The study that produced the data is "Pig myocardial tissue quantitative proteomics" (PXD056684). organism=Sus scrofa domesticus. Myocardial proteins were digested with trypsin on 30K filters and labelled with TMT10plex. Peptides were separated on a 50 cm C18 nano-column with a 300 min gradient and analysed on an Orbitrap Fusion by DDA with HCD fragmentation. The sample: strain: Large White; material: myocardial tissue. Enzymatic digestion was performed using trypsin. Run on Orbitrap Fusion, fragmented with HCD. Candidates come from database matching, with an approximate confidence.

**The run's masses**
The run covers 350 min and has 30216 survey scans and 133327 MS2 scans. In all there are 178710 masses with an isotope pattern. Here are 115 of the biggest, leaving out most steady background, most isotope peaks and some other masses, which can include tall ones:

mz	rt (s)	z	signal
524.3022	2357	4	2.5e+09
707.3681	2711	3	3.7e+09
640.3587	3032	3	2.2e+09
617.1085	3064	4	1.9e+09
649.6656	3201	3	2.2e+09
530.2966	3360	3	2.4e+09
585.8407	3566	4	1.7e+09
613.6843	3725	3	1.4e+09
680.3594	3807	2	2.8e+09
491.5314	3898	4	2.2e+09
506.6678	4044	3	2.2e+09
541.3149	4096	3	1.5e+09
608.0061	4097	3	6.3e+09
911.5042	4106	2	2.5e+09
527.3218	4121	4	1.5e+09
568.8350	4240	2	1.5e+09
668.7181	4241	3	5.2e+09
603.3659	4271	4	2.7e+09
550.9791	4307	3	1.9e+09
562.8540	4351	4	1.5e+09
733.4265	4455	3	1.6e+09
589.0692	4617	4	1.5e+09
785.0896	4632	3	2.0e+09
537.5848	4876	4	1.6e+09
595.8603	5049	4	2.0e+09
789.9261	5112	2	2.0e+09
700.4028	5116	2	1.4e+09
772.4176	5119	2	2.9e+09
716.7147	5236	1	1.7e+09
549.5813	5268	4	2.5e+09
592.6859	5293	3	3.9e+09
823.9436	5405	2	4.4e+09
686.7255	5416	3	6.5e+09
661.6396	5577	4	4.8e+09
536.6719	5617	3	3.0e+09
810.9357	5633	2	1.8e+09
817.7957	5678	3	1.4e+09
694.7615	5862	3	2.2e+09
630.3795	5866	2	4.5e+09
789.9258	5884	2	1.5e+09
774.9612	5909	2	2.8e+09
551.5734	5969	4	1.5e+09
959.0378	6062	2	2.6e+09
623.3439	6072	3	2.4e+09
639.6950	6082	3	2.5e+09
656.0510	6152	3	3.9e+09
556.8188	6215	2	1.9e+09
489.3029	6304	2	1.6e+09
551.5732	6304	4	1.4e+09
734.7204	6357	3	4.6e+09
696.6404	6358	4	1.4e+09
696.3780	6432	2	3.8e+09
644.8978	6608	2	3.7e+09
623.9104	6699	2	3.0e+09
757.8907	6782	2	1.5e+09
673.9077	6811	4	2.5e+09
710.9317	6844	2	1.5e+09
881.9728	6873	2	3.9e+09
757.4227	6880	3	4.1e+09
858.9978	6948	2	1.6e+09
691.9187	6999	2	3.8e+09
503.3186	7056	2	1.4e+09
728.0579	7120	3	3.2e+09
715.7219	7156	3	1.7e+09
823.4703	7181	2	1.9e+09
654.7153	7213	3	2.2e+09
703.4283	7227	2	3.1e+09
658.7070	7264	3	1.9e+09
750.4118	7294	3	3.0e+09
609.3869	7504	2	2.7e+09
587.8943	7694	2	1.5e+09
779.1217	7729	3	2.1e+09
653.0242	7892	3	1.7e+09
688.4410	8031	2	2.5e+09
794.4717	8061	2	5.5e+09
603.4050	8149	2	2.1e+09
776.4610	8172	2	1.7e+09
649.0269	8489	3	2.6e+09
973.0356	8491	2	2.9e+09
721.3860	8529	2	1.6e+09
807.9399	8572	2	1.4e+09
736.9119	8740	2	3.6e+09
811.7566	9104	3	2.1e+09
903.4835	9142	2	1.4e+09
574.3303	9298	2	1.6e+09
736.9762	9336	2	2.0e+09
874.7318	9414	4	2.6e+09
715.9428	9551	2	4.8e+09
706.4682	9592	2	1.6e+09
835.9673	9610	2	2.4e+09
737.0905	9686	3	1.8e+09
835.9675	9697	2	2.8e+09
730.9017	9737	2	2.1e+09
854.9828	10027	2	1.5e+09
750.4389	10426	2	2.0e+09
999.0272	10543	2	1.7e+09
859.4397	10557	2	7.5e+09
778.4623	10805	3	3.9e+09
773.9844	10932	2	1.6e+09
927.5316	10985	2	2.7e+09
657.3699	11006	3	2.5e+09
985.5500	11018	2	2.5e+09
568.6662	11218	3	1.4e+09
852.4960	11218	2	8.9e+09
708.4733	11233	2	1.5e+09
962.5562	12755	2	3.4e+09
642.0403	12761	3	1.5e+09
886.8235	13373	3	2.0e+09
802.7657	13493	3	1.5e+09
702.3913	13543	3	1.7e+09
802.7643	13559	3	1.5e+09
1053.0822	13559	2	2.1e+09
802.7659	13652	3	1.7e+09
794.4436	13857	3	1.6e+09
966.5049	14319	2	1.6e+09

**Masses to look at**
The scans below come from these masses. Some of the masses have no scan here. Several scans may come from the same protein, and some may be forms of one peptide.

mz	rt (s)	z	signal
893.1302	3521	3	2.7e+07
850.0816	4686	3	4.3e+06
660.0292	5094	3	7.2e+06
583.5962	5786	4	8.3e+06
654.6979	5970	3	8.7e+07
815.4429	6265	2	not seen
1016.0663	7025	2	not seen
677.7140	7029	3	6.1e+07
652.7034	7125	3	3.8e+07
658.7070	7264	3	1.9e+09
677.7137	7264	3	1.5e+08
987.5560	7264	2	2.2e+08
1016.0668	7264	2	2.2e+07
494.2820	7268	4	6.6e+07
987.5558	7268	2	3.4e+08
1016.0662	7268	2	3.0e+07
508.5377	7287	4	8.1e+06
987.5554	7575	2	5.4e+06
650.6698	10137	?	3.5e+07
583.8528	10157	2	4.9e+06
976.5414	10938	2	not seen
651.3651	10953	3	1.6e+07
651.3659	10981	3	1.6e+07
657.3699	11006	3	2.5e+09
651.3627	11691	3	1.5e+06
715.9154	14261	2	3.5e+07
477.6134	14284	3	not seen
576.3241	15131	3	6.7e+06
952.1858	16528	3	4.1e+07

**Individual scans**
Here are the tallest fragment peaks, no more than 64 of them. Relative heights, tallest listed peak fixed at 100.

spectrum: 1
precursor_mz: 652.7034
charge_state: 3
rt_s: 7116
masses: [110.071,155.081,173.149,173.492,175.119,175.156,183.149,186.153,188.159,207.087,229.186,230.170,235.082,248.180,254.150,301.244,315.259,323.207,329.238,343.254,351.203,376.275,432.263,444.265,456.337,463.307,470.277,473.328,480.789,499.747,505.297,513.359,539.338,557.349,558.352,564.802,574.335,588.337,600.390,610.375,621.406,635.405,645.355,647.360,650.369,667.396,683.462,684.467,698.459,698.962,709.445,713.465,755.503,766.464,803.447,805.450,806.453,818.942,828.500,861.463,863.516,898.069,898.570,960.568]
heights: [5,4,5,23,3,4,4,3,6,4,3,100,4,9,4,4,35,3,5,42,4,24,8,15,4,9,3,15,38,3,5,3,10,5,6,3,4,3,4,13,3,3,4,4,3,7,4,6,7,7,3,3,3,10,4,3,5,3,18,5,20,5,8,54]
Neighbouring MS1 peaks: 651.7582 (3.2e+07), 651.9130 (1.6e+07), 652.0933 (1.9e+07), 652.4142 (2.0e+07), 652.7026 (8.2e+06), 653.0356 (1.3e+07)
Leading candidate: [+229.1629]-LLGSLDID[-18.0106]HNQYK[+229.1629]
ID confidence: probable, 85%
Alternative assignments: another sequence or form, unlikely, 15%
Protein: Myosin-7 (MYH7, P79293)
Peak assignments: 376.275 = y1+; 539.338 = y2+; 667.396 = y3+; 564.802 = y7++; 343.254 = b1+; 456.337 = b2+; 513.359 = b3+; 600.390 = b4+; 828.500 = b6+; 588.337 = b9++; 645.355 = b10++; 650.369 = y3-NH3+; 499.747 = y6-NH3++; 315.259 = a1+; 110.071 = immonium H; 230.170 = cleaved tag

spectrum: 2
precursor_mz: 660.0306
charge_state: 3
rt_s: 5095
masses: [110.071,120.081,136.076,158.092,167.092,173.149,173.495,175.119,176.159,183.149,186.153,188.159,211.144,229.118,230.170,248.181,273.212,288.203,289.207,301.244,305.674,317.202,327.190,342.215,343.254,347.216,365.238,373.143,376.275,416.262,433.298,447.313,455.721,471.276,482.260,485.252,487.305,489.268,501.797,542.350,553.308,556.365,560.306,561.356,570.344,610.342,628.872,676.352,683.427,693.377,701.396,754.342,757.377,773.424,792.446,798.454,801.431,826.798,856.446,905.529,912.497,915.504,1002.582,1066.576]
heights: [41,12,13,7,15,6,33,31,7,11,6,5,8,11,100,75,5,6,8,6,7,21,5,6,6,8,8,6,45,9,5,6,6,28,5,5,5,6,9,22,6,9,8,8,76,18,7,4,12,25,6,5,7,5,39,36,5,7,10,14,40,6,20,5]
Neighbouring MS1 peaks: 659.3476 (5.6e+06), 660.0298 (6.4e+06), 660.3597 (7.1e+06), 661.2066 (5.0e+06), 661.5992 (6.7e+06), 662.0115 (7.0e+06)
Leading candidate: [+229.1629]-SPGVIDNPLVM[+15.9949]H[+57.0215]QLR
ID confidence: probable, 90%
Protein: Myosin-7 (MYH7, P79293)
Peak assignments: 175.119 = y1+; 288.203 = y2+; 416.262 = y3+; 610.342 = y4+; 305.674 = y4++; 757.377 = y5+; 856.446 = y6+; 1066.576 = y8+; 317.202 = b1+; 471.276 = b3+; 570.344 = b4+; 683.427 = b5+; 798.454 = b6+; 912.497 = b7+; 158.092 = y1-NH3+; 693.377 = y5-CH4SO+; 792.446 = y6-CH4SO+; 905.529 = y7-CH4SO+; 1002.582 = y8-CH4SO+; 289.207 = a1+; 542.350 = a4+; 482.260 = int(PGVID); 110.071 = immonium H; 230.170 = cleaved tag

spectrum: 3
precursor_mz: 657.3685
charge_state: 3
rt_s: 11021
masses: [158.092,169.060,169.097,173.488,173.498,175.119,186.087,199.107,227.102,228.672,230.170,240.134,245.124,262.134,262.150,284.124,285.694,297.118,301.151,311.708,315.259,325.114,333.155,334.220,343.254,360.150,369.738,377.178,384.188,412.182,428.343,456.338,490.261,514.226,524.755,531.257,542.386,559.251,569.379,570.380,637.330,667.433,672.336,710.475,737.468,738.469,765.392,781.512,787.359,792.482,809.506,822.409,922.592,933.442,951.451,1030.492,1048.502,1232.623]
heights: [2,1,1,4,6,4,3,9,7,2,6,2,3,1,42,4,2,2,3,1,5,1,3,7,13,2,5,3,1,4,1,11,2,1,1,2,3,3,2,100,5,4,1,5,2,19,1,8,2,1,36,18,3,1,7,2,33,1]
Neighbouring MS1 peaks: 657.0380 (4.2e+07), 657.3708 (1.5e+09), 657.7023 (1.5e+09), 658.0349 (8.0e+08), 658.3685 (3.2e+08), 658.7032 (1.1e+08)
Leading candidate: [+229.1629]-ILNPAAIPEGQFIDSR
ID confidence: confident, 99%
Protein: Myosin-7 (MYH7, P79293)
Peak assignments: 175.119 = y1+; 262.150 = y2+; 377.178 = y3+; 490.261 = y4+; 637.330 = y5+; 765.392 = y6+; 822.409 = y7+; 951.451 = y8+; 1048.502 = y9+; 524.755 = y9++; 1232.623 = y11+; 343.254 = b1+; 456.338 = b2+; 570.380 = b3+; 667.433 = b4+; 738.469 = b5+; 809.506 = b6+; 922.592 = b7+; 158.092 = y1-NH3+; 245.124 = y2-NH3+; 360.150 = y3-NH3+; 933.442 = y8-H2O+; 1030.492 = y9-H2O+; 792.482 = b6-NH3+; 315.259 = a1+; 428.343 = a2+; 542.386 = a3+; 710.475 = a5+; 781.512 = a6+; 169.097 = int(PA); 186.087 = int(GQ); 199.107 = int(PE-CO); 227.102 = int(PE); 240.134 = int(PAA); 284.124 = int(PEG); 333.155 = int(GQF); 412.182 = int(PEGQ); 559.251 = int(PEGQF); 672.336 = int(PEGQFI); 230.170 = cleaved tag

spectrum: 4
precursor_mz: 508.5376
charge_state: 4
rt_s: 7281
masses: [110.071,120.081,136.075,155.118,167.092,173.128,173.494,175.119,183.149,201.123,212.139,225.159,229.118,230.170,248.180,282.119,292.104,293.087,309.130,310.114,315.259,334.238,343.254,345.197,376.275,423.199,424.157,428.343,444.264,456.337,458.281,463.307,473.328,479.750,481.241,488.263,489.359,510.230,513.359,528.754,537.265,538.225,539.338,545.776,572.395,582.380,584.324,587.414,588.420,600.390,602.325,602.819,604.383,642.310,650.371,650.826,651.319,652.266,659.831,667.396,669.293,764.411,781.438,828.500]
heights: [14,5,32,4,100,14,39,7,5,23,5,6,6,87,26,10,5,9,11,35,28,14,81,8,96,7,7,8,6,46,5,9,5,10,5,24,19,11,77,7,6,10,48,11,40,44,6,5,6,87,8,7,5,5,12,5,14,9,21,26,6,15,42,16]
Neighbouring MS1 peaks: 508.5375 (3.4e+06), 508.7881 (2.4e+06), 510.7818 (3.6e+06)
Against scan 1, this peptide measures about 75.03 Da heavier. Recurring here: that scan's b1+, b2+, b3+, b4+, b6+, y1+, y2+ and y3+. Shifted by that mass, divided by the ion's charge: that scan's y7++ to 602.325.
Leading candidate: [+229.1629]-LLGSLDIDH[+57.0215]NQYK[+229.1629]
ID confidence: probable, 90%
Protein: Myosin-7 (MYH7, P79293)
Peak assignments: 376.275 = y1+; 539.338 = y2+; 667.396 = y3+; 781.438 = y4+; 488.263 = y5++; 545.776 = y6++; 602.325 = y7++; 659.831 = y8++; 343.254 = b1+; 456.337 = b2+; 513.359 = b3+; 600.390 = b4+; 828.500 = b6+; 650.371 = y3-NH3+; 764.411 = y4-NH3+; 479.750 = y5-NH3++; 537.265 = y6-NH3++; 650.826 = y8-H2O++; 651.319 = y8-NH3++; 582.380 = b4-H2O+; 315.259 = a1+; 428.343 = a2+; 572.395 = a4+; 173.128 = int(SL-CO); 201.123 = int(SL); 229.118 = int(LD); 282.119 = int(DH[+57.0215]-CO); 309.130 = int(H[+57.0215]N); 310.114 = int(DH[+57.0215]); 423.199 = int(IDH[+57.0215]); 424.157 = int(DH[+57.0215]N); 538.225 = int(DIDH[+57.0215]); 110.071 = immonium H; 136.075 = immonium Y; 230.170 = cleaved tag

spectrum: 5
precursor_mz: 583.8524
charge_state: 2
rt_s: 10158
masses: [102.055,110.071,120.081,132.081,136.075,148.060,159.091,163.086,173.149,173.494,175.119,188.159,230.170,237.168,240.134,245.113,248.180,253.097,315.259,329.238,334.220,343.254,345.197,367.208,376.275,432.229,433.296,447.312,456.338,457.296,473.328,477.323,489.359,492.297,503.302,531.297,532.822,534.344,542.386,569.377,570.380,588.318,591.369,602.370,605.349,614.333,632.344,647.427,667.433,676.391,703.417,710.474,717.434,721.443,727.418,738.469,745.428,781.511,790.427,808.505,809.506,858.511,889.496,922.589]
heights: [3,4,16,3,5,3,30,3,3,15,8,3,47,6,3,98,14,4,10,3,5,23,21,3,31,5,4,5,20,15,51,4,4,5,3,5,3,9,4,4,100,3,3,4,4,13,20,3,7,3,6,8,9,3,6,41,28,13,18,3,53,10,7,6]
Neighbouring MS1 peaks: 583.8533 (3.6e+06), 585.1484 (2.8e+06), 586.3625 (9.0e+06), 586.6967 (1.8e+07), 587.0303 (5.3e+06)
Compared with scan 3, this peptide measures about 803.39 Da lighter. Shared peaks include that scan's b1+, b2+, b3+, b4+, b5+, b6+ and b7+. Shifted by that mass: that scan's y8+ to 148.060 (y1+ here), y9+ to 245.113 (y2+ here).
Leading candidate: [+229.1629]-ILNPAAIPE
ID confidence: confident, 99%
Protein: Myosin-7 (MYH7, P79293)
Peak assignments: 148.060 = y1+; 245.113 = y2+; 343.254 = b1+; 456.338 = b2+; 570.380 = b3+; 667.433 = b4+; 738.469 = b5+; 809.506 = b6+; 922.589 = b7+; 721.443 = b5-NH3+; 315.259 = a1+; 542.386 = a3+; 710.474 = a5+; 781.511 = a6+; 240.134 = int(PAA); 102.055 = immonium E; 230.170 = cleaved tag

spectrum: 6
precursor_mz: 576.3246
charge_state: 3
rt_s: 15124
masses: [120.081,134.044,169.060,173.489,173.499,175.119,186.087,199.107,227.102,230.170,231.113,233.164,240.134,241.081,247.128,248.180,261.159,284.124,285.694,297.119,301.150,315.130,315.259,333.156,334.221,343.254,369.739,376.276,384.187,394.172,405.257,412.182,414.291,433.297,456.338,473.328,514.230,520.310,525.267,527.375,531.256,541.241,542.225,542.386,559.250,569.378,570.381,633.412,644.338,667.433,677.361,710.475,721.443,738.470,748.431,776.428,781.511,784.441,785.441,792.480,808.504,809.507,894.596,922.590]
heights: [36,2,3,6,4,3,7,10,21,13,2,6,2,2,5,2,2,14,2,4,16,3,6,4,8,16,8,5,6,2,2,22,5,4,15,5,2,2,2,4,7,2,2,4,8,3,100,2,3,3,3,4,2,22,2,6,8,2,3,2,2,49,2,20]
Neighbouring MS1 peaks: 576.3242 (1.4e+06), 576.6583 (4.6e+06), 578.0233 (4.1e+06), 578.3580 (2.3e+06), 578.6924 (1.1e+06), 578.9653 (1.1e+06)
Compared with scan 3, this peptide measures about 243.13 Da lighter. The peaks in common include scan 3's b1+, b2+, b3+, b4+, b5+, b6+ and b7+. Shifted by that mass: that scan's y3+ to 134.044 (y1+ here), y4+ to 247.128 (y2+ here).
Leading candidate: [+229.1629]-ILNPAAIPEGQFID
ID confidence: confident, 99%
Protein: Myosin-7 (MYH7, P79293)
Peak assignments: 134.044 = y1+; 247.128 = y2+; 343.254 = b1+; 456.338 = b2+; 570.381 = b3+; 667.433 = b4+; 738.470 = b5+; 809.507 = b6+; 922.590 = b7+; 721.443 = b5-NH3+; 792.480 = b6-NH3+; 315.259 = a1+; 542.386 = a3+; 710.475 = a5+; 781.511 = a6+; 894.596 = a7+; 186.087 = int(GQ); 199.107 = int(PE-CO); 227.102 = int(PE); 233.164 = int(FI-CO); 240.134 = int(PAA); 261.159 = int(FI); 284.124 = int(PEG); 297.119 = int(EGQ-H2O); 315.130 = int(EGQ); 333.156 = int(GQF); 412.182 = int(PEGQ); 559.250 = int(PEGQF); 120.081 = immonium F; 230.170 = cleaved tag

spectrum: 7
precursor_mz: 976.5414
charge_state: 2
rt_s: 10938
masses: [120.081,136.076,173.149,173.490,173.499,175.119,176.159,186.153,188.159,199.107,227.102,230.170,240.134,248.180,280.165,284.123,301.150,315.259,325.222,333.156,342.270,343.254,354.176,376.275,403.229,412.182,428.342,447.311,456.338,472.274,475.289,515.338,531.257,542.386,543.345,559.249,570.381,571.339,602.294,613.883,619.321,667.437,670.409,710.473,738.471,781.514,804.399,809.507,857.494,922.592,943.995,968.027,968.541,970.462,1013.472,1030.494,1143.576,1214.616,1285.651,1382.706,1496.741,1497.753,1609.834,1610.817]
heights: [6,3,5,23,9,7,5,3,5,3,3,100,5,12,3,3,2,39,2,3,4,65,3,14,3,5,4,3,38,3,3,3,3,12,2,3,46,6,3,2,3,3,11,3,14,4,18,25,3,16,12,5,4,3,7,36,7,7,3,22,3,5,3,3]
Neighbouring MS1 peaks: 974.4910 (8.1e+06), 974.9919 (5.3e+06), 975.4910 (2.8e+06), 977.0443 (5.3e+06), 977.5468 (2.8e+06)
Compared with scan 3, the neutral mass is about 18.02 Da lighter. Recurring here: that scan's b1+, b2+, b3+, b4+, b5+, b6+, b7+ and y1+. Moved by the same mass: that scan's y5+ to 619.321, y7+ to 804.399, y9+ to 1030.494, y11+ to 1214.616.
Leading candidate: [+229.1629]-ILNPAAIPEGQFID[-18.0106]SR
ID confidence: likely, 70%
Alternative assignments: [+229.1629]-ILNPAAIPEGQFIDS[-18.0106]R, unlikely, 20%; another sequence or form, unlikely, 10%
Protein: Myosin-7 (MYH7, P79293)
Peak assignments for the first candidate: 175.119 = y1+; 619.321 = y5+; 804.399 = y7+; 1030.494 = y9+; 1143.576 = y10+; 1214.616 = y11+; 1285.651 = y12+; 1382.706 = y13+; 1496.741 = y14+; 1609.834 = y15+; 343.254 = b1+; 456.338 = b2+; 570.381 = b3+; 667.437 = b4+; 738.471 = b5+; 809.507 = b6+; 922.592 = b7+; 602.294 = y5-NH3+; 1013.472 = y9-NH3+; 315.259 = a1+; 428.342 = a2+; 542.386 = a3+; 710.473 = a5+; 781.514 = a6+; 968.027 = prec-NH3++; 199.107 = int(PE-CO); 227.102 = int(PE); 240.134 = int(PAA); 284.123 = int(PEG); 333.156 = int(GQF); 354.176 = int(NPAA); 412.182 = int(PEGQ); 559.249 = int(PEGQF); 120.081 = immonium F; 230.170 = cleaved tag

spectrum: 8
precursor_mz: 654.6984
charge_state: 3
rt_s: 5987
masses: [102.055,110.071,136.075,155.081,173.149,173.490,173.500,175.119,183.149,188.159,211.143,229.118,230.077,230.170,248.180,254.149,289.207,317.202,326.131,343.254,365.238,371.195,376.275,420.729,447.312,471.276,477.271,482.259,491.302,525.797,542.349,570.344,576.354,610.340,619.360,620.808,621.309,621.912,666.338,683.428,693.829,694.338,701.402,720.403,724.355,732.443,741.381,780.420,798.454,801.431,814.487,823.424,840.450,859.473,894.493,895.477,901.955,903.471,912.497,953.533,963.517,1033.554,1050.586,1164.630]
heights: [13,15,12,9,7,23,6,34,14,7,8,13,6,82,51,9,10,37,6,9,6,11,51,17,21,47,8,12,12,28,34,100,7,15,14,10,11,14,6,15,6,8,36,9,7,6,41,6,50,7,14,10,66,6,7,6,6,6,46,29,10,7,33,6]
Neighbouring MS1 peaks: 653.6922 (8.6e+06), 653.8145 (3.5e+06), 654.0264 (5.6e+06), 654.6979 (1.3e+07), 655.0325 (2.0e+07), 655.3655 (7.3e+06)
Relative to scan 2, this peptide measures about 16.00 Da lighter. Recurring here: that scan's b1+, b3+, b4+, b5+, b6+, b7+, y1+ and y4+. Shifted by that mass: that scan's y5+ to 741.381, y6+ to 840.450, y8+ to 1050.586.
Leading candidate: [+229.1629]-SPGVIDNPLVMH[+57.0215]QLR
ID confidence: likely, 70%
Alternative assignments: another sequence or form, unlikely, 30%
Protein: Myosin-7 (MYH7, P79293), if the peptide is right
Peak assignments: 175.119 = y1+; 610.340 = y4+; 741.381 = y5+; 371.195 = y5++; 840.450 = y6+; 420.729 = y6++; 953.533 = y7+; 477.271 = y7++; 1050.586 = y8+; 525.797 = y8++; 1164.630 = y9+; 317.202 = b1+; 471.276 = b3+; 570.344 = b4+; 683.428 = b5+; 798.454 = b6+; 912.497 = b7+; 894.493 = b14++; 724.355 = y5-NH3+; 823.424 = y6-NH3+; 1033.554 = y8-NH3+; 895.477 = b7-NH3+; 289.207 = a1+; 542.349 = a4+; 155.081 = int(PG); 183.149 = int(PL-CO); 211.143 = int(PL); 229.118 = int(ID); 230.077 = int(DN); 254.149 = int(PGV); 326.131 = int(MH[+57.0215]); 482.259 = int(PGVID); 110.071 = immonium H; 230.170 = cleaved tag

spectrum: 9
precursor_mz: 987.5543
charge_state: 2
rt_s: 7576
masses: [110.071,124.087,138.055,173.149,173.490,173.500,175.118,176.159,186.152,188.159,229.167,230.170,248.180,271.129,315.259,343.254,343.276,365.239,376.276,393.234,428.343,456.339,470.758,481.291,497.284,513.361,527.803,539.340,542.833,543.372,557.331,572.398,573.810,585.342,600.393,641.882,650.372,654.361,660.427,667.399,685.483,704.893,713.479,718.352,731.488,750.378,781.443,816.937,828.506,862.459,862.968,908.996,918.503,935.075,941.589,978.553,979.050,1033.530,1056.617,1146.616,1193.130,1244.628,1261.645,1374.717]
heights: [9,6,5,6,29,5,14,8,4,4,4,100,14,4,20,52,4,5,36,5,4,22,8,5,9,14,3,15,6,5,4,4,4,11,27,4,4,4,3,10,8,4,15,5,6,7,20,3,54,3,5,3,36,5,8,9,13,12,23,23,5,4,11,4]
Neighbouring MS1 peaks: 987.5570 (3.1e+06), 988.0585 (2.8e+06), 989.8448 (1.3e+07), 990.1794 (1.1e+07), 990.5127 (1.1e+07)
Against scan 4, the neutral mass is about 57.03 Da lighter. Recurring here: scan 4's b2+, b3+, b4+, b6+, y1+, y2+, y3+ and y4+. Moved by the same mass, divided by the ion's charge: that scan's y7++ to 573.810.
Leading candidate: [+229.1629]-LLGSLDIDHNQYK[+229.1629]
ID confidence: confident, 99%
Protein: Myosin-7 (MYH7, P79293)
Peak assignments: 376.276 = y1+; 539.340 = y2+; 667.399 = y3+; 781.443 = y4+; 918.503 = y5+; 1033.530 = y6+; 1146.616 = y7+; 573.810 = y7++; 1261.645 = y8+; 1374.717 = y9+; 343.254 = b1+; 456.339 = b2+; 513.361 = b3+; 600.393 = b4+; 713.479 = b5+; 828.506 = b6+; 941.589 = b7+; 1056.617 = b8+; 654.361 = b10++; 650.372 = y3-NH3+; 315.259 = a1+; 428.343 = a2+; 572.398 = a4+; 685.483 = a5+; 978.553 = prec-H2O++; 979.050 = prec-NH3++; 110.071 = immonium H; 230.170 = cleaved tag

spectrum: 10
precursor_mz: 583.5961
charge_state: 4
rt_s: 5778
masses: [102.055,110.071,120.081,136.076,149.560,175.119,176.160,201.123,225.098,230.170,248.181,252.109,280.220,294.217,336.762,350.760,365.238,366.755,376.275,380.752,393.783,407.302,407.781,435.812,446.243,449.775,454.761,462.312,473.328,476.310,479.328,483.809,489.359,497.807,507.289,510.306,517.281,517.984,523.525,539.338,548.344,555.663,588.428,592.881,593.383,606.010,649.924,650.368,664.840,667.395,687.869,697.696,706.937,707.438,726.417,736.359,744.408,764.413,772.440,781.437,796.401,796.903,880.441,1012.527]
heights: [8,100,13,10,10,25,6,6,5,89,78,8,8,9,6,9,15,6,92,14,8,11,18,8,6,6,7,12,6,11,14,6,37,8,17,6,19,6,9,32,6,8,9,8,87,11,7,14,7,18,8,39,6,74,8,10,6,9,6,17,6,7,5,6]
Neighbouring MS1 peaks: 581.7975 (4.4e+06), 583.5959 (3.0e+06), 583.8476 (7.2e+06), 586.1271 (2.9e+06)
Compared with scan 4, this peptide measures about 300.23 Da heavier. The peaks in common include scan 4's y1+, y2+, y3+ and y4+.
Leading candidate: [+229.1629]-K[+229.1629]LLGSLDIDHNQYK[+229.1629]
ID confidence: confident, 99%
Protein: Myosin-7 (MYH7, P79293)
Peak assignments: 376.275 = y1+; 539.338 = y2+; 667.395 = y3+; 781.437 = y4+; 687.869 = y9++; 294.217 = b1++; 350.760 = b2++; 407.302 = b3++; 435.812 = b4++; 479.328 = b5++; 593.383 = b7++; 649.924 = b8++; 707.438 = b9++; 555.663 = b11+++; 650.368 = y3-NH3+; 764.413 = y4-NH3+; 201.123 = int(SL); 252.109 = int(HN); 110.071 = immonium H; 136.076 = immonium Y; 230.170 = cleaved tag

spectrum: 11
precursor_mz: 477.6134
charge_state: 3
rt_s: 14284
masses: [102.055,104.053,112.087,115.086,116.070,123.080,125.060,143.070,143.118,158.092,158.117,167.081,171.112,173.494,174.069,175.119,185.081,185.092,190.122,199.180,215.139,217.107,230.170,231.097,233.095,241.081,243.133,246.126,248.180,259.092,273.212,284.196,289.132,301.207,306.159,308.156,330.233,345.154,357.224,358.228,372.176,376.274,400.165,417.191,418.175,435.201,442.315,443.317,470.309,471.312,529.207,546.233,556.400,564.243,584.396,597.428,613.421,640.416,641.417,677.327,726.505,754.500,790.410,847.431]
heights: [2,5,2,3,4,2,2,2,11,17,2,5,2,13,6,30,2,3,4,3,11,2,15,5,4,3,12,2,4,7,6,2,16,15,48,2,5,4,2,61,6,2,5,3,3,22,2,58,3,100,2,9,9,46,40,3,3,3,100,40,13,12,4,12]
Leading candidate: [+229.1629]-AGLLGLLEEMR
ID confidence: confident, 99%
Protein: Myosin-7 (MYH7, P79293) (or a close relative)
Peak assignments: 175.119 = y1+; 306.159 = y2+; 435.201 = y3+; 564.243 = y4+; 677.327 = y5+; 790.410 = y6+; 847.431 = y7+; 301.207 = b1+; 358.228 = b2+; 471.312 = b3+; 584.396 = b4+; 641.417 = b5+; 754.500 = b6+; 158.092 = y1-NH3+; 289.132 = y2-NH3+; 417.191 = y3-H2O+; 418.175 = y3-NH3+; 546.233 = y4-H2O+; 273.212 = a1+; 330.233 = a2+; 443.317 = a3+; 556.400 = a4+; 613.421 = a5+; 726.505 = a6+; 143.118 = int(GL-CO); 171.112 = int(GL); 215.139 = int(LE-CO); 231.097 = int(EE-CO); 241.081 = int(EE-H2O); 243.133 = int(LE); 259.092 = int(EE); 284.196 = int(GLL); 372.176 = int(LEE); 102.055 = immonium E; 104.053 = immonium M; 112.087 = immonium R-NH3; 230.170 = cleaved tag

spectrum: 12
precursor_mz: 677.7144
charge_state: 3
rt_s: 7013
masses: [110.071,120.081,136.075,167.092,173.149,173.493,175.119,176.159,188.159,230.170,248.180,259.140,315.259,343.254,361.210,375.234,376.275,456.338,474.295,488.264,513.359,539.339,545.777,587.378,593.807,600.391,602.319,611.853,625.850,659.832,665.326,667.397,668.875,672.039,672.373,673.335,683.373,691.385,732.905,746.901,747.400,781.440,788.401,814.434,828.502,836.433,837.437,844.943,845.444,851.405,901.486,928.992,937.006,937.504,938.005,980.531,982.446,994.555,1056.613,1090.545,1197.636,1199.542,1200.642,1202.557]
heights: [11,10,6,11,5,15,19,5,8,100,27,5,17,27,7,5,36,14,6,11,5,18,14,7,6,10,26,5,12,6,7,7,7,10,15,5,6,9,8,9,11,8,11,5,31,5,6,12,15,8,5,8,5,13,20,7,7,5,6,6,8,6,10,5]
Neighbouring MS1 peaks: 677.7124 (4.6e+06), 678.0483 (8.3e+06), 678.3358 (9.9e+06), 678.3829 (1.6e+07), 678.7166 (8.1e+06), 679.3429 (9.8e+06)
The same neutral mass as scan 4, in a different charge state, but 4 min earlier. Recurring here: that scan's y1+, y2+, y3+, y4+, y5++, y6++, y7++ and y8++.
Leading candidate: [+229.1629]-LLGSLDIDH[+57.0215]NQYK[+229.1629]
ID confidence: probable, 90%
Protein: Myosin-7 (MYH7, P79293)
Peak assignments: 376.275 = y1+; 539.339 = y2+; 667.397 = y3+; 781.440 = y4+; 488.264 = y5++; 1090.545 = y6+; 545.777 = y6++; 602.319 = y7++; 659.832 = y8++; 788.401 = y11++; 844.943 = y12++; 343.254 = b1+; 456.338 = b2+; 513.359 = b3+; 600.391 = b4+; 828.502 = b6+; 1056.613 = b8+; 625.850 = b9++; 746.901 = b11++; 593.807 = y7-NH3++; 836.433 = y12-NH3++; 315.259 = a1+; 672.039 = prec-NH3+++; 110.071 = immonium H; 136.075 = immonium Y; 230.170 = cleaved tag; 672.373 = prec-NH3+++ 13C; 747.400 = b11++ 13C; 845.444 = y12++ 13C

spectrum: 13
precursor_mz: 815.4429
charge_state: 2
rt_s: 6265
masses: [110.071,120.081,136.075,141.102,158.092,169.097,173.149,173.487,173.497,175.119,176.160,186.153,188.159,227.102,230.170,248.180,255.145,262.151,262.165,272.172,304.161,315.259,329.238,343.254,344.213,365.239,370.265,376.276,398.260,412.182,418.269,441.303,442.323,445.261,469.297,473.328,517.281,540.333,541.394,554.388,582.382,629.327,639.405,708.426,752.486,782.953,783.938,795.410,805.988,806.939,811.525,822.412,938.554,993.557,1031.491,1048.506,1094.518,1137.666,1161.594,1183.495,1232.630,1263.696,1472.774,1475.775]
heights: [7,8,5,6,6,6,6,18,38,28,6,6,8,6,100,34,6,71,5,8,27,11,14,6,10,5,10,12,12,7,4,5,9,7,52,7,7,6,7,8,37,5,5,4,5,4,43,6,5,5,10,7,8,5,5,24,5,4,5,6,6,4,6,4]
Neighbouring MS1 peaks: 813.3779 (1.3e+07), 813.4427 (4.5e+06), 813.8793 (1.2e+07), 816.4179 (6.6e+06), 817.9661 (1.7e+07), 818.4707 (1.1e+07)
Compared with scan 3, the neutral mass is about 340.21 Da lighter. Recurring here: scan 3's y1+, y2+, y7+, y9+ and y11+. Moved by the same mass: scan 3's b5+ to 398.260 (b2+ here), b6+ to 469.297 (b3+ here), b7+ to 582.382 (b4+ here).
Leading candidate: [+229.1629]-PAAIPEGQFIDSR
ID confidence: confident, 99%
Protein: Myosin-7 (MYH7, P79293)
Peak assignments: 175.119 = y1+; 262.151 = y2+; 822.412 = y7+; 1048.506 = y9+; 1161.594 = y10+; 1232.630 = y11+; 398.260 = b2+; 469.297 = b3+; 582.382 = b4+; 993.557 = b8+; 158.092 = y1-NH3+; 370.265 = a2+; 441.303 = a3+; 554.388 = a4+; 412.182 = int(PEGQ); 120.081 = immonium F; 230.170 = cleaved tag

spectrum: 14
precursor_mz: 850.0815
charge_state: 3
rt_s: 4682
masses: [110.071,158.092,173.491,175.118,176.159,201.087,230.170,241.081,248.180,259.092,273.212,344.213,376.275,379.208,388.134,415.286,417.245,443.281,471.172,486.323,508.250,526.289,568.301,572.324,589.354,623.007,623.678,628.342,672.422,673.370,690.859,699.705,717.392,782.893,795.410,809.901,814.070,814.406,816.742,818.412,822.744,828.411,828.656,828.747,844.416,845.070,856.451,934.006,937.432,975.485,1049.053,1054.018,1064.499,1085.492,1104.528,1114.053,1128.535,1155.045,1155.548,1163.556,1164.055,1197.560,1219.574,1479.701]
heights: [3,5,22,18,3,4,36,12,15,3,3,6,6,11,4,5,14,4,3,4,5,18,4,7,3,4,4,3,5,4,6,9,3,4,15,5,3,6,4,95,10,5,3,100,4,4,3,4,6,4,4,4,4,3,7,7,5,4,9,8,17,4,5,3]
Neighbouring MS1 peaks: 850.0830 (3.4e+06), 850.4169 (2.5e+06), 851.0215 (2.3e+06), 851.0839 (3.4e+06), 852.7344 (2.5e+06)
Leading candidate: [+229.1629]-SAETEK[+100.0160]EM[+15.9949]ATMK[+229.1629]EEFGR
ID confidence: unlikely, 20%
Alternative assignments: [+229.1629]-SAETEK[+100.0160]EMATM[+15.9949]K[+229.1629]EEFGR, unlikely, 20%; another sequence or form, possible, 60%
Protein: Myosin-7 (MYH7, P79293), if the peptide is right
Peak assignments for the first candidate: 175.118 = y1+; 379.208 = y3+; 508.250 = y4+; 975.485 = b6+; 1104.528 = b7+; 158.092 = y1-NH3+; 828.747 = prec-CH4SO+++; 230.170 = cleaved tag

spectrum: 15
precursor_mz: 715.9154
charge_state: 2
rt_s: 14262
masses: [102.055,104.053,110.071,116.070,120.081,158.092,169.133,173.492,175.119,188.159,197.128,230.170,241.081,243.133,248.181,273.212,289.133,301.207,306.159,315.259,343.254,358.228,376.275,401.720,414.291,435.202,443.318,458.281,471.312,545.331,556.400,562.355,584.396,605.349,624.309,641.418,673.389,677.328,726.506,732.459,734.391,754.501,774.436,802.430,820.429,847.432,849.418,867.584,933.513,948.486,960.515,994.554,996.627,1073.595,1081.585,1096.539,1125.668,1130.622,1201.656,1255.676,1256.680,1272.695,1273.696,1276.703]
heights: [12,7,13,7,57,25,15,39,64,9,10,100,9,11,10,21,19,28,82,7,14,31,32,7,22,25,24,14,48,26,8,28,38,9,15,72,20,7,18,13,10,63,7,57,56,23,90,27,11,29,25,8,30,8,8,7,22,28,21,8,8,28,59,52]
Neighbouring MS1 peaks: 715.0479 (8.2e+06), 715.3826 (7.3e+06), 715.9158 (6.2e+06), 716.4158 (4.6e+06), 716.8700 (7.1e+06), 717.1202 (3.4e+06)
Same neutral mass as scan 11, at another charge and at about the same time. The peaks in common include scan 11's b4+, b5+, b6+, y1+, y2+, y3+, y5+ and y7+.
Leading candidate: [+229.1629]-AGLLGLLEEMR
ID confidence: confident, 99%
Protein: Myosin-7 (MYH7, P79293) (or a close relative)
Peak assignments: 175.119 = y1+; 306.159 = y2+; 435.202 = y3+; 677.328 = y5+; 847.432 = y7+; 960.515 = y8+; 1073.595 = y9+; 1130.622 = y10+; 301.207 = b1+; 358.228 = b2+; 471.312 = b3+; 584.396 = b4+; 641.418 = b5+; 754.501 = b6+; 867.584 = b7+; 996.627 = b8+; 1125.668 = b9+; 158.092 = y1-NH3+; 289.133 = y2-NH3+; 273.212 = a1+; 443.318 = a3+; 556.400 = a4+; 726.506 = a6+; 243.133 = int(LE); 102.055 = immonium E; 104.053 = immonium M; 230.170 = cleaved tag
Further peaks fit a co-eluting peptide: [+229.1629]-IDFEDVIAEPEGTHSFDGIWK[+229.1629] (4+), giving 376.275 = y1+; 458.281 = b2+; 562.355 = y2+; 605.349 = b3+; 732.459 = y4+; 734.391 = b4+; 849.418 = b5+; 948.486 = b6+; 994.554 = y6+; 1081.585 = y7+

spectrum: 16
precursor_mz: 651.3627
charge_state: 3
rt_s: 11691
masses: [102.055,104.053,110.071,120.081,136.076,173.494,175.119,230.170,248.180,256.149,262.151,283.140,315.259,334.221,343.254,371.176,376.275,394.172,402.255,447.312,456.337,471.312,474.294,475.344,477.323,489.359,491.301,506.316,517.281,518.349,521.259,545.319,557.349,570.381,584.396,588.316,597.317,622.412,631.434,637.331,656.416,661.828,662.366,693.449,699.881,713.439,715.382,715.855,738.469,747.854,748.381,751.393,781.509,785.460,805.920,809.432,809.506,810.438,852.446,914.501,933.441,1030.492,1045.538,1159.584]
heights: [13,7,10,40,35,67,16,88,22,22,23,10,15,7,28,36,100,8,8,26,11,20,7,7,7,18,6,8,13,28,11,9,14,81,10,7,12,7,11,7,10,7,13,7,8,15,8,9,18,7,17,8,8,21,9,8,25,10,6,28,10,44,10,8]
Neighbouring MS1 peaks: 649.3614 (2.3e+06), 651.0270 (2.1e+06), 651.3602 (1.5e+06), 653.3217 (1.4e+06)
Against scan 3, this peptide measures about 18.02 Da lighter. Recurring here: scan 3's b1+, b2+, b3+, b5+, b6+, y1+, y2+ and y5+. Moved by the same mass: scan 3's y8+ to 933.441, y9+ to 1030.492.
Leading candidate: [+229.1629]-ILNPAAIPE[-18.0106]GQFIDSR
ID confidence: likely, 80%
Alternative assignments: [+229.1629]-ILNPAAIPEGQFID[-18.0106]SR, unlikely, 5%; another sequence or form, unlikely, 15%
Protein: Myosin-7 (MYH7, P79293)
Peak assignments for the first candidate: 175.119 = y1+; 262.151 = y2+; 637.331 = y5+; 933.441 = y8+; 1030.492 = y9+; 343.254 = b1+; 456.337 = b2+; 570.381 = b3+; 738.469 = b5+; 809.506 = b6+; 315.259 = a1+; 781.509 = a6+; 283.140 = int(NPA); 394.172 = int(PE[-18.0106]GQ); 120.081 = immonium F; 230.170 = cleaved tag

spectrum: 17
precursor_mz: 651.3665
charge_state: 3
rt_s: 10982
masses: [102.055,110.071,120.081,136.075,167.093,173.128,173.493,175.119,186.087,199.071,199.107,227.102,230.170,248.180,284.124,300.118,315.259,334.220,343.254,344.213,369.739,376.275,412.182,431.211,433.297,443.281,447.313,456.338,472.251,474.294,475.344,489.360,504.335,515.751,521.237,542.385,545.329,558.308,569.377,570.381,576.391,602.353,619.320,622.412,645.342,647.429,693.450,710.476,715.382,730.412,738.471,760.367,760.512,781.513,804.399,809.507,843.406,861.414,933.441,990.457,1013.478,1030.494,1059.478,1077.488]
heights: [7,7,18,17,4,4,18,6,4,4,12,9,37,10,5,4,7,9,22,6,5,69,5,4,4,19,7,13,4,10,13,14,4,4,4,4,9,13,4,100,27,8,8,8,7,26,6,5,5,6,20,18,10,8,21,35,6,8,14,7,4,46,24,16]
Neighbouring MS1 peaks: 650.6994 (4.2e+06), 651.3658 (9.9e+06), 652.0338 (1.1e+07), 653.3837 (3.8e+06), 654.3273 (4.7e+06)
Against scan 3, the neutral mass is about 18.01 Da lighter. Recurring here: scan 3's b1+, b2+, b3+, b5+, b6+ and y1+. Moved by the same mass: scan 3's y4+ to 472.251, y5+ to 619.320, y7+ to 804.399, y8+ to 933.441, y9+ to 1030.494.
Leading candidate: [+229.1629]-ILNPAAIPEGQFID[-18.0106]SR
ID confidence: likely, 70%
Alternative assignments: [+229.1629]-ILNPAAIPEGQFIDS[-18.0106]R, unlikely, 20%
Protein: Myosin-7 (MYH7, P79293)
Peak assignments for the first candidate: 175.119 = y1+; 472.251 = y4+; 619.320 = y5+; 804.399 = y7+; 933.441 = y8+; 1030.494 = y9+; 515.751 = y9++; 343.254 = b1+; 456.338 = b2+; 570.381 = b3+; 738.471 = b5+; 809.507 = b6+; 315.259 = a1+; 542.385 = a3+; 710.476 = a5+; 781.513 = a6+; 284.124 = int(PEG); 412.182 = int(PEGQ); 102.055 = immonium E; 120.081 = immonium F; 230.170 = cleaved tag

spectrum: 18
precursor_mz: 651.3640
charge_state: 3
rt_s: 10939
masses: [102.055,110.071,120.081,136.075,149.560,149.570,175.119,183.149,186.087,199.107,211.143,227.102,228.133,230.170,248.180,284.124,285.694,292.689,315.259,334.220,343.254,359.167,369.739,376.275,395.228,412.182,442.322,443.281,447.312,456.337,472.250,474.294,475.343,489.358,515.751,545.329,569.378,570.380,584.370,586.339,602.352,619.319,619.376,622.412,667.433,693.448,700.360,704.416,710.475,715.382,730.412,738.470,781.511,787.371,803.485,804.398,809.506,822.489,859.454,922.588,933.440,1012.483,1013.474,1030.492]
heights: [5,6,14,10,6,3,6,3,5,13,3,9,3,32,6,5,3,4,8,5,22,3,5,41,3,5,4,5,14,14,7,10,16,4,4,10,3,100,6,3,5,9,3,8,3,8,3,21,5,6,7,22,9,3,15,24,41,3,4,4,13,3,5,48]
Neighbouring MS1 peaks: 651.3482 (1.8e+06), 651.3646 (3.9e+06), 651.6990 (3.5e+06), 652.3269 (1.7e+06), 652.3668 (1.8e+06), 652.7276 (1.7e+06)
Against scan 3, this peptide measures about 18.01 Da lighter. Shared peaks include that scan's b1+, b2+, b3+, b4+, b5+, b6+, b7+ and y1+. Shifted by that mass: scan 3's y3+ to 359.167, y4+ to 472.250, y5+ to 619.319, y7+ to 804.398, y8+ to 933.440.
Leading candidate: [+229.1629]-ILNPAAIPEGQFID[-18.0106]SR
ID confidence: likely, 70%
Alternative assignments: [+229.1629]-ILNPAAIPEGQFIDS[-18.0106]R, unlikely, 20%
Protein: Myosin-7 (MYH7, P79293)
Peak assignments for the first candidate: 175.119 = y1+; 359.167 = y3+; 472.250 = y4+; 619.319 = y5+; 804.398 = y7+; 933.440 = y8+; 1030.492 = y9+; 515.751 = y9++; 343.254 = b1+; 456.337 = b2+; 570.380 = b3+; 667.433 = b4+; 738.470 = b5+; 809.506 = b6+; 922.588 = b7+; 787.371 = y7-NH3+; 1012.483 = y9-H2O+; 1013.474 = y9-NH3+; 315.259 = a1+; 710.475 = a5+; 781.511 = a6+; 183.149 = int(IP-CO); 186.087 = int(GQ); 199.107 = int(PE-CO); 211.143 = int(IP); 227.102 = int(PE); 228.133 = int(LN); 284.124 = int(PEG); 412.182 = int(PEGQ); 102.055 = immonium E; 120.081 = immonium F; 230.170 = cleaved tag

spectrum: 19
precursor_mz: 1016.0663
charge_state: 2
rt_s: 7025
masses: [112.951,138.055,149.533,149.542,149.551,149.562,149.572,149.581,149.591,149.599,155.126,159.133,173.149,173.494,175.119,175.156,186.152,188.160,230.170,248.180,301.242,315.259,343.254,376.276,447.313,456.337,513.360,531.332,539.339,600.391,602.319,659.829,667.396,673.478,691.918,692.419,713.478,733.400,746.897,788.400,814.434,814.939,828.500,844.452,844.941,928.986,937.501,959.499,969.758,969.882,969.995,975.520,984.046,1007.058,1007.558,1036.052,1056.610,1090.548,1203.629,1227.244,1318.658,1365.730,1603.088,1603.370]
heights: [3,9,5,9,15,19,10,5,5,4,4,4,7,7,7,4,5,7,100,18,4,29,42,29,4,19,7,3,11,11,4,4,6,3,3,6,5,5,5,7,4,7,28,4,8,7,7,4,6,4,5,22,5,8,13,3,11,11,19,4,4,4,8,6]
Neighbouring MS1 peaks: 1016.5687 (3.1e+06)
The same neutral mass as scan 4, in a different charge state, but 4 min earlier. Recurring here: that scan's b3+, b4+, b6+, y1+, y2+, y3+, y7++ and y8++.
Leading candidate: [+229.1629]-LLGSLDIDH[+57.0215]NQYK[+229.1629]
ID confidence: likely, 75%
Alternative assignments: another sequence or form, unlikely, 25%
Protein: Myosin-7 (MYH7, P79293), if the peptide is right
Peak assignments: 376.276 = y1+; 539.339 = y2+; 667.396 = y3+; 975.520 = y5+; 1090.548 = y6+; 1203.629 = y7+; 602.319 = y7++; 1318.658 = y8+; 659.829 = y8++; 788.400 = y11++; 844.941 = y12++; 343.254 = b1+; 456.337 = b2+; 513.360 = b3+; 600.391 = b4+; 713.478 = b5+; 828.500 = b6+; 1056.610 = b8+; 746.897 = b11++; 315.259 = a1+; 1007.058 = prec-H2O++; 1007.558 = prec-NH3++; 230.170 = cleaved tag

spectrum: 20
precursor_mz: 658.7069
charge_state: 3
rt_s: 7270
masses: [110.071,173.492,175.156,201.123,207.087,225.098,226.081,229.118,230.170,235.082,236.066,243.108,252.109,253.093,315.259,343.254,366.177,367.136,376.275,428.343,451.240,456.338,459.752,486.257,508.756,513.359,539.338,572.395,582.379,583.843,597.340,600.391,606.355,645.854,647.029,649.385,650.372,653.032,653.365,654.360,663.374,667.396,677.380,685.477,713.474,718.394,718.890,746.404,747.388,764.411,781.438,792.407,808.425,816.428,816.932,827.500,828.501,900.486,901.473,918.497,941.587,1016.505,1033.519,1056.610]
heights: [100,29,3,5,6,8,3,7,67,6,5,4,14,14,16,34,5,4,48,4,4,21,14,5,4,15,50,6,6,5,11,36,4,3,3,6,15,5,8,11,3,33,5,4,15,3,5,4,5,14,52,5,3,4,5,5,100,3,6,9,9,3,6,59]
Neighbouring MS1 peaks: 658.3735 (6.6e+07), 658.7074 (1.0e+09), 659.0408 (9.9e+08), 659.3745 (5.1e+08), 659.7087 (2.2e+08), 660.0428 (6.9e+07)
The same neutral mass as scan 9, in a different charge state, but 5 min earlier. Shared peaks include scan 9's b8+, b10++, y1+, y2+, y3+, y4+, y5+ and y6+.
Leading candidate: [+229.1629]-LLGSLDIDHNQYK[+229.1629]
ID confidence: confident, 99%
Protein: Myosin-7 (MYH7, P79293)
Peak assignments: 376.275 = y1+; 539.338 = y2+; 667.396 = y3+; 781.438 = y4+; 918.497 = y5+; 459.752 = y5++; 1033.519 = y6+; 816.428 = y12++; 343.254 = b1+; 456.338 = b2+; 513.359 = b3+; 600.391 = b4+; 713.474 = b5+; 828.501 = b6+; 941.587 = b7+; 1056.610 = b8+; 597.340 = b9++; 654.360 = b10++; 718.394 = b11++; 649.385 = y3-H2O+; 650.372 = y3-NH3+; 764.411 = y4-NH3+; 901.473 = y5-NH3+; 451.240 = y5-NH3++; 1016.505 = y6-NH3+; 508.756 = y6-NH3++; 582.379 = b4-H2O+; 315.259 = a1+; 428.343 = a2+; 572.395 = a4+; 685.477 = a5+; 653.032 = prec-NH3+++; 201.123 = int(SL); 225.098 = int(DH-CO); 229.118 = int(LD); 243.108 = int(NQ); 252.109 = int(HN); 253.093 = int(DH); 366.177 = int(IDH); 367.136 = int(DHN); 110.071 = immonium H; 230.170 = cleaved tag; 653.365 = prec-NH3+++ 13C; 718.890 = b11++ 13C; 816.932 = y12++ 13C

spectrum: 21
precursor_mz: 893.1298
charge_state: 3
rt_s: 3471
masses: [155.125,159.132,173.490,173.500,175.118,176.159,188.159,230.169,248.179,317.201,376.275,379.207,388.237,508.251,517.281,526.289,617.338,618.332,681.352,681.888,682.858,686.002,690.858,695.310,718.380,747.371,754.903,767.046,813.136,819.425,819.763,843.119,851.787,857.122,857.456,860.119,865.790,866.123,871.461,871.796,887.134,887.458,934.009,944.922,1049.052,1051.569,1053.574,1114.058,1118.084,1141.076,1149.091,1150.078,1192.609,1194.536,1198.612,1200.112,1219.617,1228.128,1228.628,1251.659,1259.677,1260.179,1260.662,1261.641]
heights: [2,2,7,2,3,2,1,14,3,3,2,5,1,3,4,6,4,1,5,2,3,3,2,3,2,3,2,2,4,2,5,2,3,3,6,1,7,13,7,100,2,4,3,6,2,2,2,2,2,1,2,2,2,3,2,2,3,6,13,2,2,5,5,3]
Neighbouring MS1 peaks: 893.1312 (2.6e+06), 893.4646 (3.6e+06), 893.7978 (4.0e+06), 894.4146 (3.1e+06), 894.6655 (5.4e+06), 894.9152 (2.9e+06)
Leading candidate: [+229.1629]-SAETEK[+229.1629]EMATM[+15.9949]K[+229.1629]EEFGR
ID confidence: likely, 75%
Alternative assignments: [+229.1629]-SAETEK[+229.1629]EM[+15.9949]ATMK[+229.1629]EEFGR, unlikely, 15%
Protein: Myosin-7 (MYH7, P79293)
Peak assignments for the first candidate: 175.118 = y1+; 379.207 = y3+; 508.251 = y4+; 317.201 = b1+; 388.237 = b2+; 517.281 = b3+; 618.332 = b4+; 747.371 = b5+; 617.338 = b7++; 682.858 = b8++; 718.380 = b9++; 1150.078 = b14++; 1141.076 = b14-H2O++; 871.796 = prec-CH4SO+++; 887.134 = prec-H2O+++; 887.458 = prec-NH3+++; 230.169 = cleaved tag

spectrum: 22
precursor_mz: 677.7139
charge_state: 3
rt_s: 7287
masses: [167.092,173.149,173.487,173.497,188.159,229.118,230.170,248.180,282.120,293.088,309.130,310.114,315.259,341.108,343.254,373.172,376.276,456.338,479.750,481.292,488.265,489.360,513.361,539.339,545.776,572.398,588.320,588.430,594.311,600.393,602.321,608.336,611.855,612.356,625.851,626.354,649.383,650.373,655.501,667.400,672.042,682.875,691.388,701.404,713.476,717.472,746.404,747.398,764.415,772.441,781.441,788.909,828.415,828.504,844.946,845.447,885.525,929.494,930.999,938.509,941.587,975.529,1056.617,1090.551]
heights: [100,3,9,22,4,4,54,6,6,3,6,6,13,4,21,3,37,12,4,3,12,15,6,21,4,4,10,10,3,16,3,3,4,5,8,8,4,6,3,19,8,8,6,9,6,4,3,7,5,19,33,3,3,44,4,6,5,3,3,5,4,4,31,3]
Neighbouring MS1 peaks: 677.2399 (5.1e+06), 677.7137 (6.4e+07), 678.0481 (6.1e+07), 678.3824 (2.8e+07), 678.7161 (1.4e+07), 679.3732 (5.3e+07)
The same neutral mass as scan 4, in a different charge state and at about the same time. Recurring here: scan 4's b6+, y1+, y2+, y3+, y4+, y5++, y6++ and y7++.
Leading candidate: [+229.1629]-LLGSLDIDH[+57.0215]NQYK[+229.1629]
ID confidence: probable, 90%
Protein: Myosin-7 (MYH7, P79293)
Peak assignments: 376.276 = y1+; 539.339 = y2+; 667.400 = y3+; 781.441 = y4+; 975.529 = y5+; 488.265 = y5++; 1090.551 = y6+; 545.776 = y6++; 602.321 = y7++; 844.946 = y12++; 343.254 = b1+; 456.338 = b2+; 513.361 = b3+; 600.393 = b4+; 713.476 = b5+; 828.504 = b6+; 941.587 = b7+; 1056.617 = b8+; 625.851 = b9++; 682.875 = b10++; 649.383 = y3-H2O+; 650.373 = y3-NH3+; 764.415 = y4-NH3+; 479.750 = y5-NH3++; 315.259 = a1+; 572.398 = a4+; 672.042 = prec-NH3+++; 229.118 = int(LD); 282.120 = int(DH[+57.0215]-CO); 309.130 = int(H[+57.0215]N); 310.114 = int(DH[+57.0215]); 373.172 = int(GSLD); 230.170 = cleaved tag; 626.354 = b9++ 13C; 845.447 = y12++ 13C

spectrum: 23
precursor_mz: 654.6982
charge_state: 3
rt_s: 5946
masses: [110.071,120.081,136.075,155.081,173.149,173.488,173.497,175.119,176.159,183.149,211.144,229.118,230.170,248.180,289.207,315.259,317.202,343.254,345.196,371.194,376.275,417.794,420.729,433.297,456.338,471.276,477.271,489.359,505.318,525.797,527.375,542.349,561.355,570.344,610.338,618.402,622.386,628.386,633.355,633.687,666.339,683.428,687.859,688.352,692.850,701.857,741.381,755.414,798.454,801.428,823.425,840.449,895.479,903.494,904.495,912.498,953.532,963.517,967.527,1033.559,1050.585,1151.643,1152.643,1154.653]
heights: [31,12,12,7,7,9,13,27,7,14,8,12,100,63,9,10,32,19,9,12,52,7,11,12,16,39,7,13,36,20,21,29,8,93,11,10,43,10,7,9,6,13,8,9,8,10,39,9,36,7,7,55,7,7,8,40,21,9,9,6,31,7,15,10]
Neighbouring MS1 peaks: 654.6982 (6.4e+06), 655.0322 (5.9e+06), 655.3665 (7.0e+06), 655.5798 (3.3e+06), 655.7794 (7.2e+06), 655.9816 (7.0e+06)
Compared with scan 2, this peptide measures about 16.00 Da lighter. The peaks in common include that scan's b1+, b3+, b4+, b5+, b6+, b7+, y1+ and y4+. Moved by the same mass: scan 2's y5+ to 741.381, y6+ to 840.449, y8+ to 1050.585.
Leading candidate: [+229.1629]-SPGVIDNPLVMH[+57.0215]QLR
ID confidence: likely, 70%
Alternative assignments: another sequence or form, unlikely, 30%
Protein: Myosin-7 (MYH7, P79293), if the peptide is right
Peak assignments: 175.119 = y1+; 610.338 = y4+; 741.381 = y5+; 371.194 = y5++; 840.449 = y6+; 420.729 = y6++; 953.532 = y7+; 477.271 = y7++; 1050.585 = y8+; 525.797 = y8++; 317.202 = b1+; 471.276 = b3+; 570.344 = b4+; 683.428 = b5+; 798.454 = b6+; 912.498 = b7+; 823.425 = y6-NH3+; 1033.559 = y8-NH3+; 895.479 = b7-NH3+; 289.207 = a1+; 542.349 = a4+; 155.081 = int(PG); 183.149 = int(PL-CO); 211.144 = int(PL); 229.118 = int(ID); 110.071 = immonium H; 230.170 = cleaved tag

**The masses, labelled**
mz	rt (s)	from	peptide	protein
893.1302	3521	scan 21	[+229.1629]-SAETEK[+229.1629]EMATM[+15.9949]K[+229.1629]EEFGR (site uncertain)	MYH7
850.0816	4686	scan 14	[+229.1629]-SAETEK[+100.0160]EM[+15.9949]ATMK[+229.1629]EEFGR (only a guess)	MYH7, if the peptide is right
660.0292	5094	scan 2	[+229.1629]-SPGVIDNPLVM[+15.9949]H[+57.0215]QLR	MYH7
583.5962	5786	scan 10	[+229.1629]-K[+229.1629]LLGSLDIDHNQYK[+229.1629]	MYH7
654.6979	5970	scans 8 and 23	[+229.1629]-SPGVIDNPLVMH[+57.0215]QLR (uncertain)	MYH7, if the peptide is right
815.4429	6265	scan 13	[+229.1629]-PAAIPEGQFIDSR	MYH7
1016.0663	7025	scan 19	[+229.1629]-LLGSLDIDH[+57.0215]NQYK[+229.1629] (uncertain)	MYH7, if the peptide is right
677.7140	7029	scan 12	[+229.1629]-LLGSLDIDH[+57.0215]NQYK[+229.1629]	MYH7
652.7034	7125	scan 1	[+229.1629]-LLGSLDID[-18.0106]HNQYK[+229.1629]	MYH7
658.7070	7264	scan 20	[+229.1629]-LLGSLDIDHNQYK[+229.1629]	MYH7
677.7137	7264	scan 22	[+229.1629]-LLGSLDIDH[+57.0215]NQYK[+229.1629]	MYH7
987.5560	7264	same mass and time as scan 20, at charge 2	[+229.1629]-LLGSLDIDHNQYK[+229.1629]	MYH7
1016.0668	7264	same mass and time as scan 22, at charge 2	[+229.1629]-LLGSLDIDH[+57.0215]NQYK[+229.1629]	MYH7
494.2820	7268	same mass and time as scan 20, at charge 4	[+229.1629]-LLGSLDIDHNQYK[+229.1629]	MYH7
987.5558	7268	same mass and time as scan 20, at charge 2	[+229.1629]-LLGSLDIDHNQYK[+229.1629]	MYH7
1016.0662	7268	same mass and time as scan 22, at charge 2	[+229.1629]-LLGSLDIDH[+57.0215]NQYK[+229.1629]	MYH7
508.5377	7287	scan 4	[+229.1629]-LLGSLDIDH[+57.0215]NQYK[+229.1629]	MYH7
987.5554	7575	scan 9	[+229.1629]-LLGSLDIDHNQYK[+229.1629]	MYH7
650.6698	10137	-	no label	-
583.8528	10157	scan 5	[+229.1629]-ILNPAAIPE	MYH7
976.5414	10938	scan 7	[+229.1629]-ILNPAAIPEGQFID[-18.0106]SR (site uncertain)	MYH7
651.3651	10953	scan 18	[+229.1629]-ILNPAAIPEGQFID[-18.0106]SR (site uncertain)	MYH7
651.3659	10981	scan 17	[+229.1629]-ILNPAAIPEGQFID[-18.0106]SR (site uncertain)	MYH7
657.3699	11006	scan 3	[+229.1629]-ILNPAAIPEGQFIDSR	MYH7
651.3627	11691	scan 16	[+229.1629]-ILNPAAIPE[-18.0106]GQFIDSR (site uncertain)	MYH7
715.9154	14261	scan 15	[+229.1629]-AGLLGLLEEMR	MYH7 (or a close relative)
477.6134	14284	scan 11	[+229.1629]-AGLLGLLEEMR	MYH7 (or a close relative)
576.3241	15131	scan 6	[+229.1629]-ILNPAAIPEGQFID	MYH7
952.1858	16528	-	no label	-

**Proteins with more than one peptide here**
- Scans 1, 2, 3, 4, 5, 6, 7, 9, 10, 11, 12, 13, 15, 16, 17, 18, 20, 21 and 22: 9 peptides of Myosin-7 (MYH7, P79293). These scans cover residues 680-694, 724-739, 744-757, 767-777 and 842-858 of its 1935 residues. 1 of the peptides could also come from a close relative. Scans 8, 14, 19 and 23 may belong here too.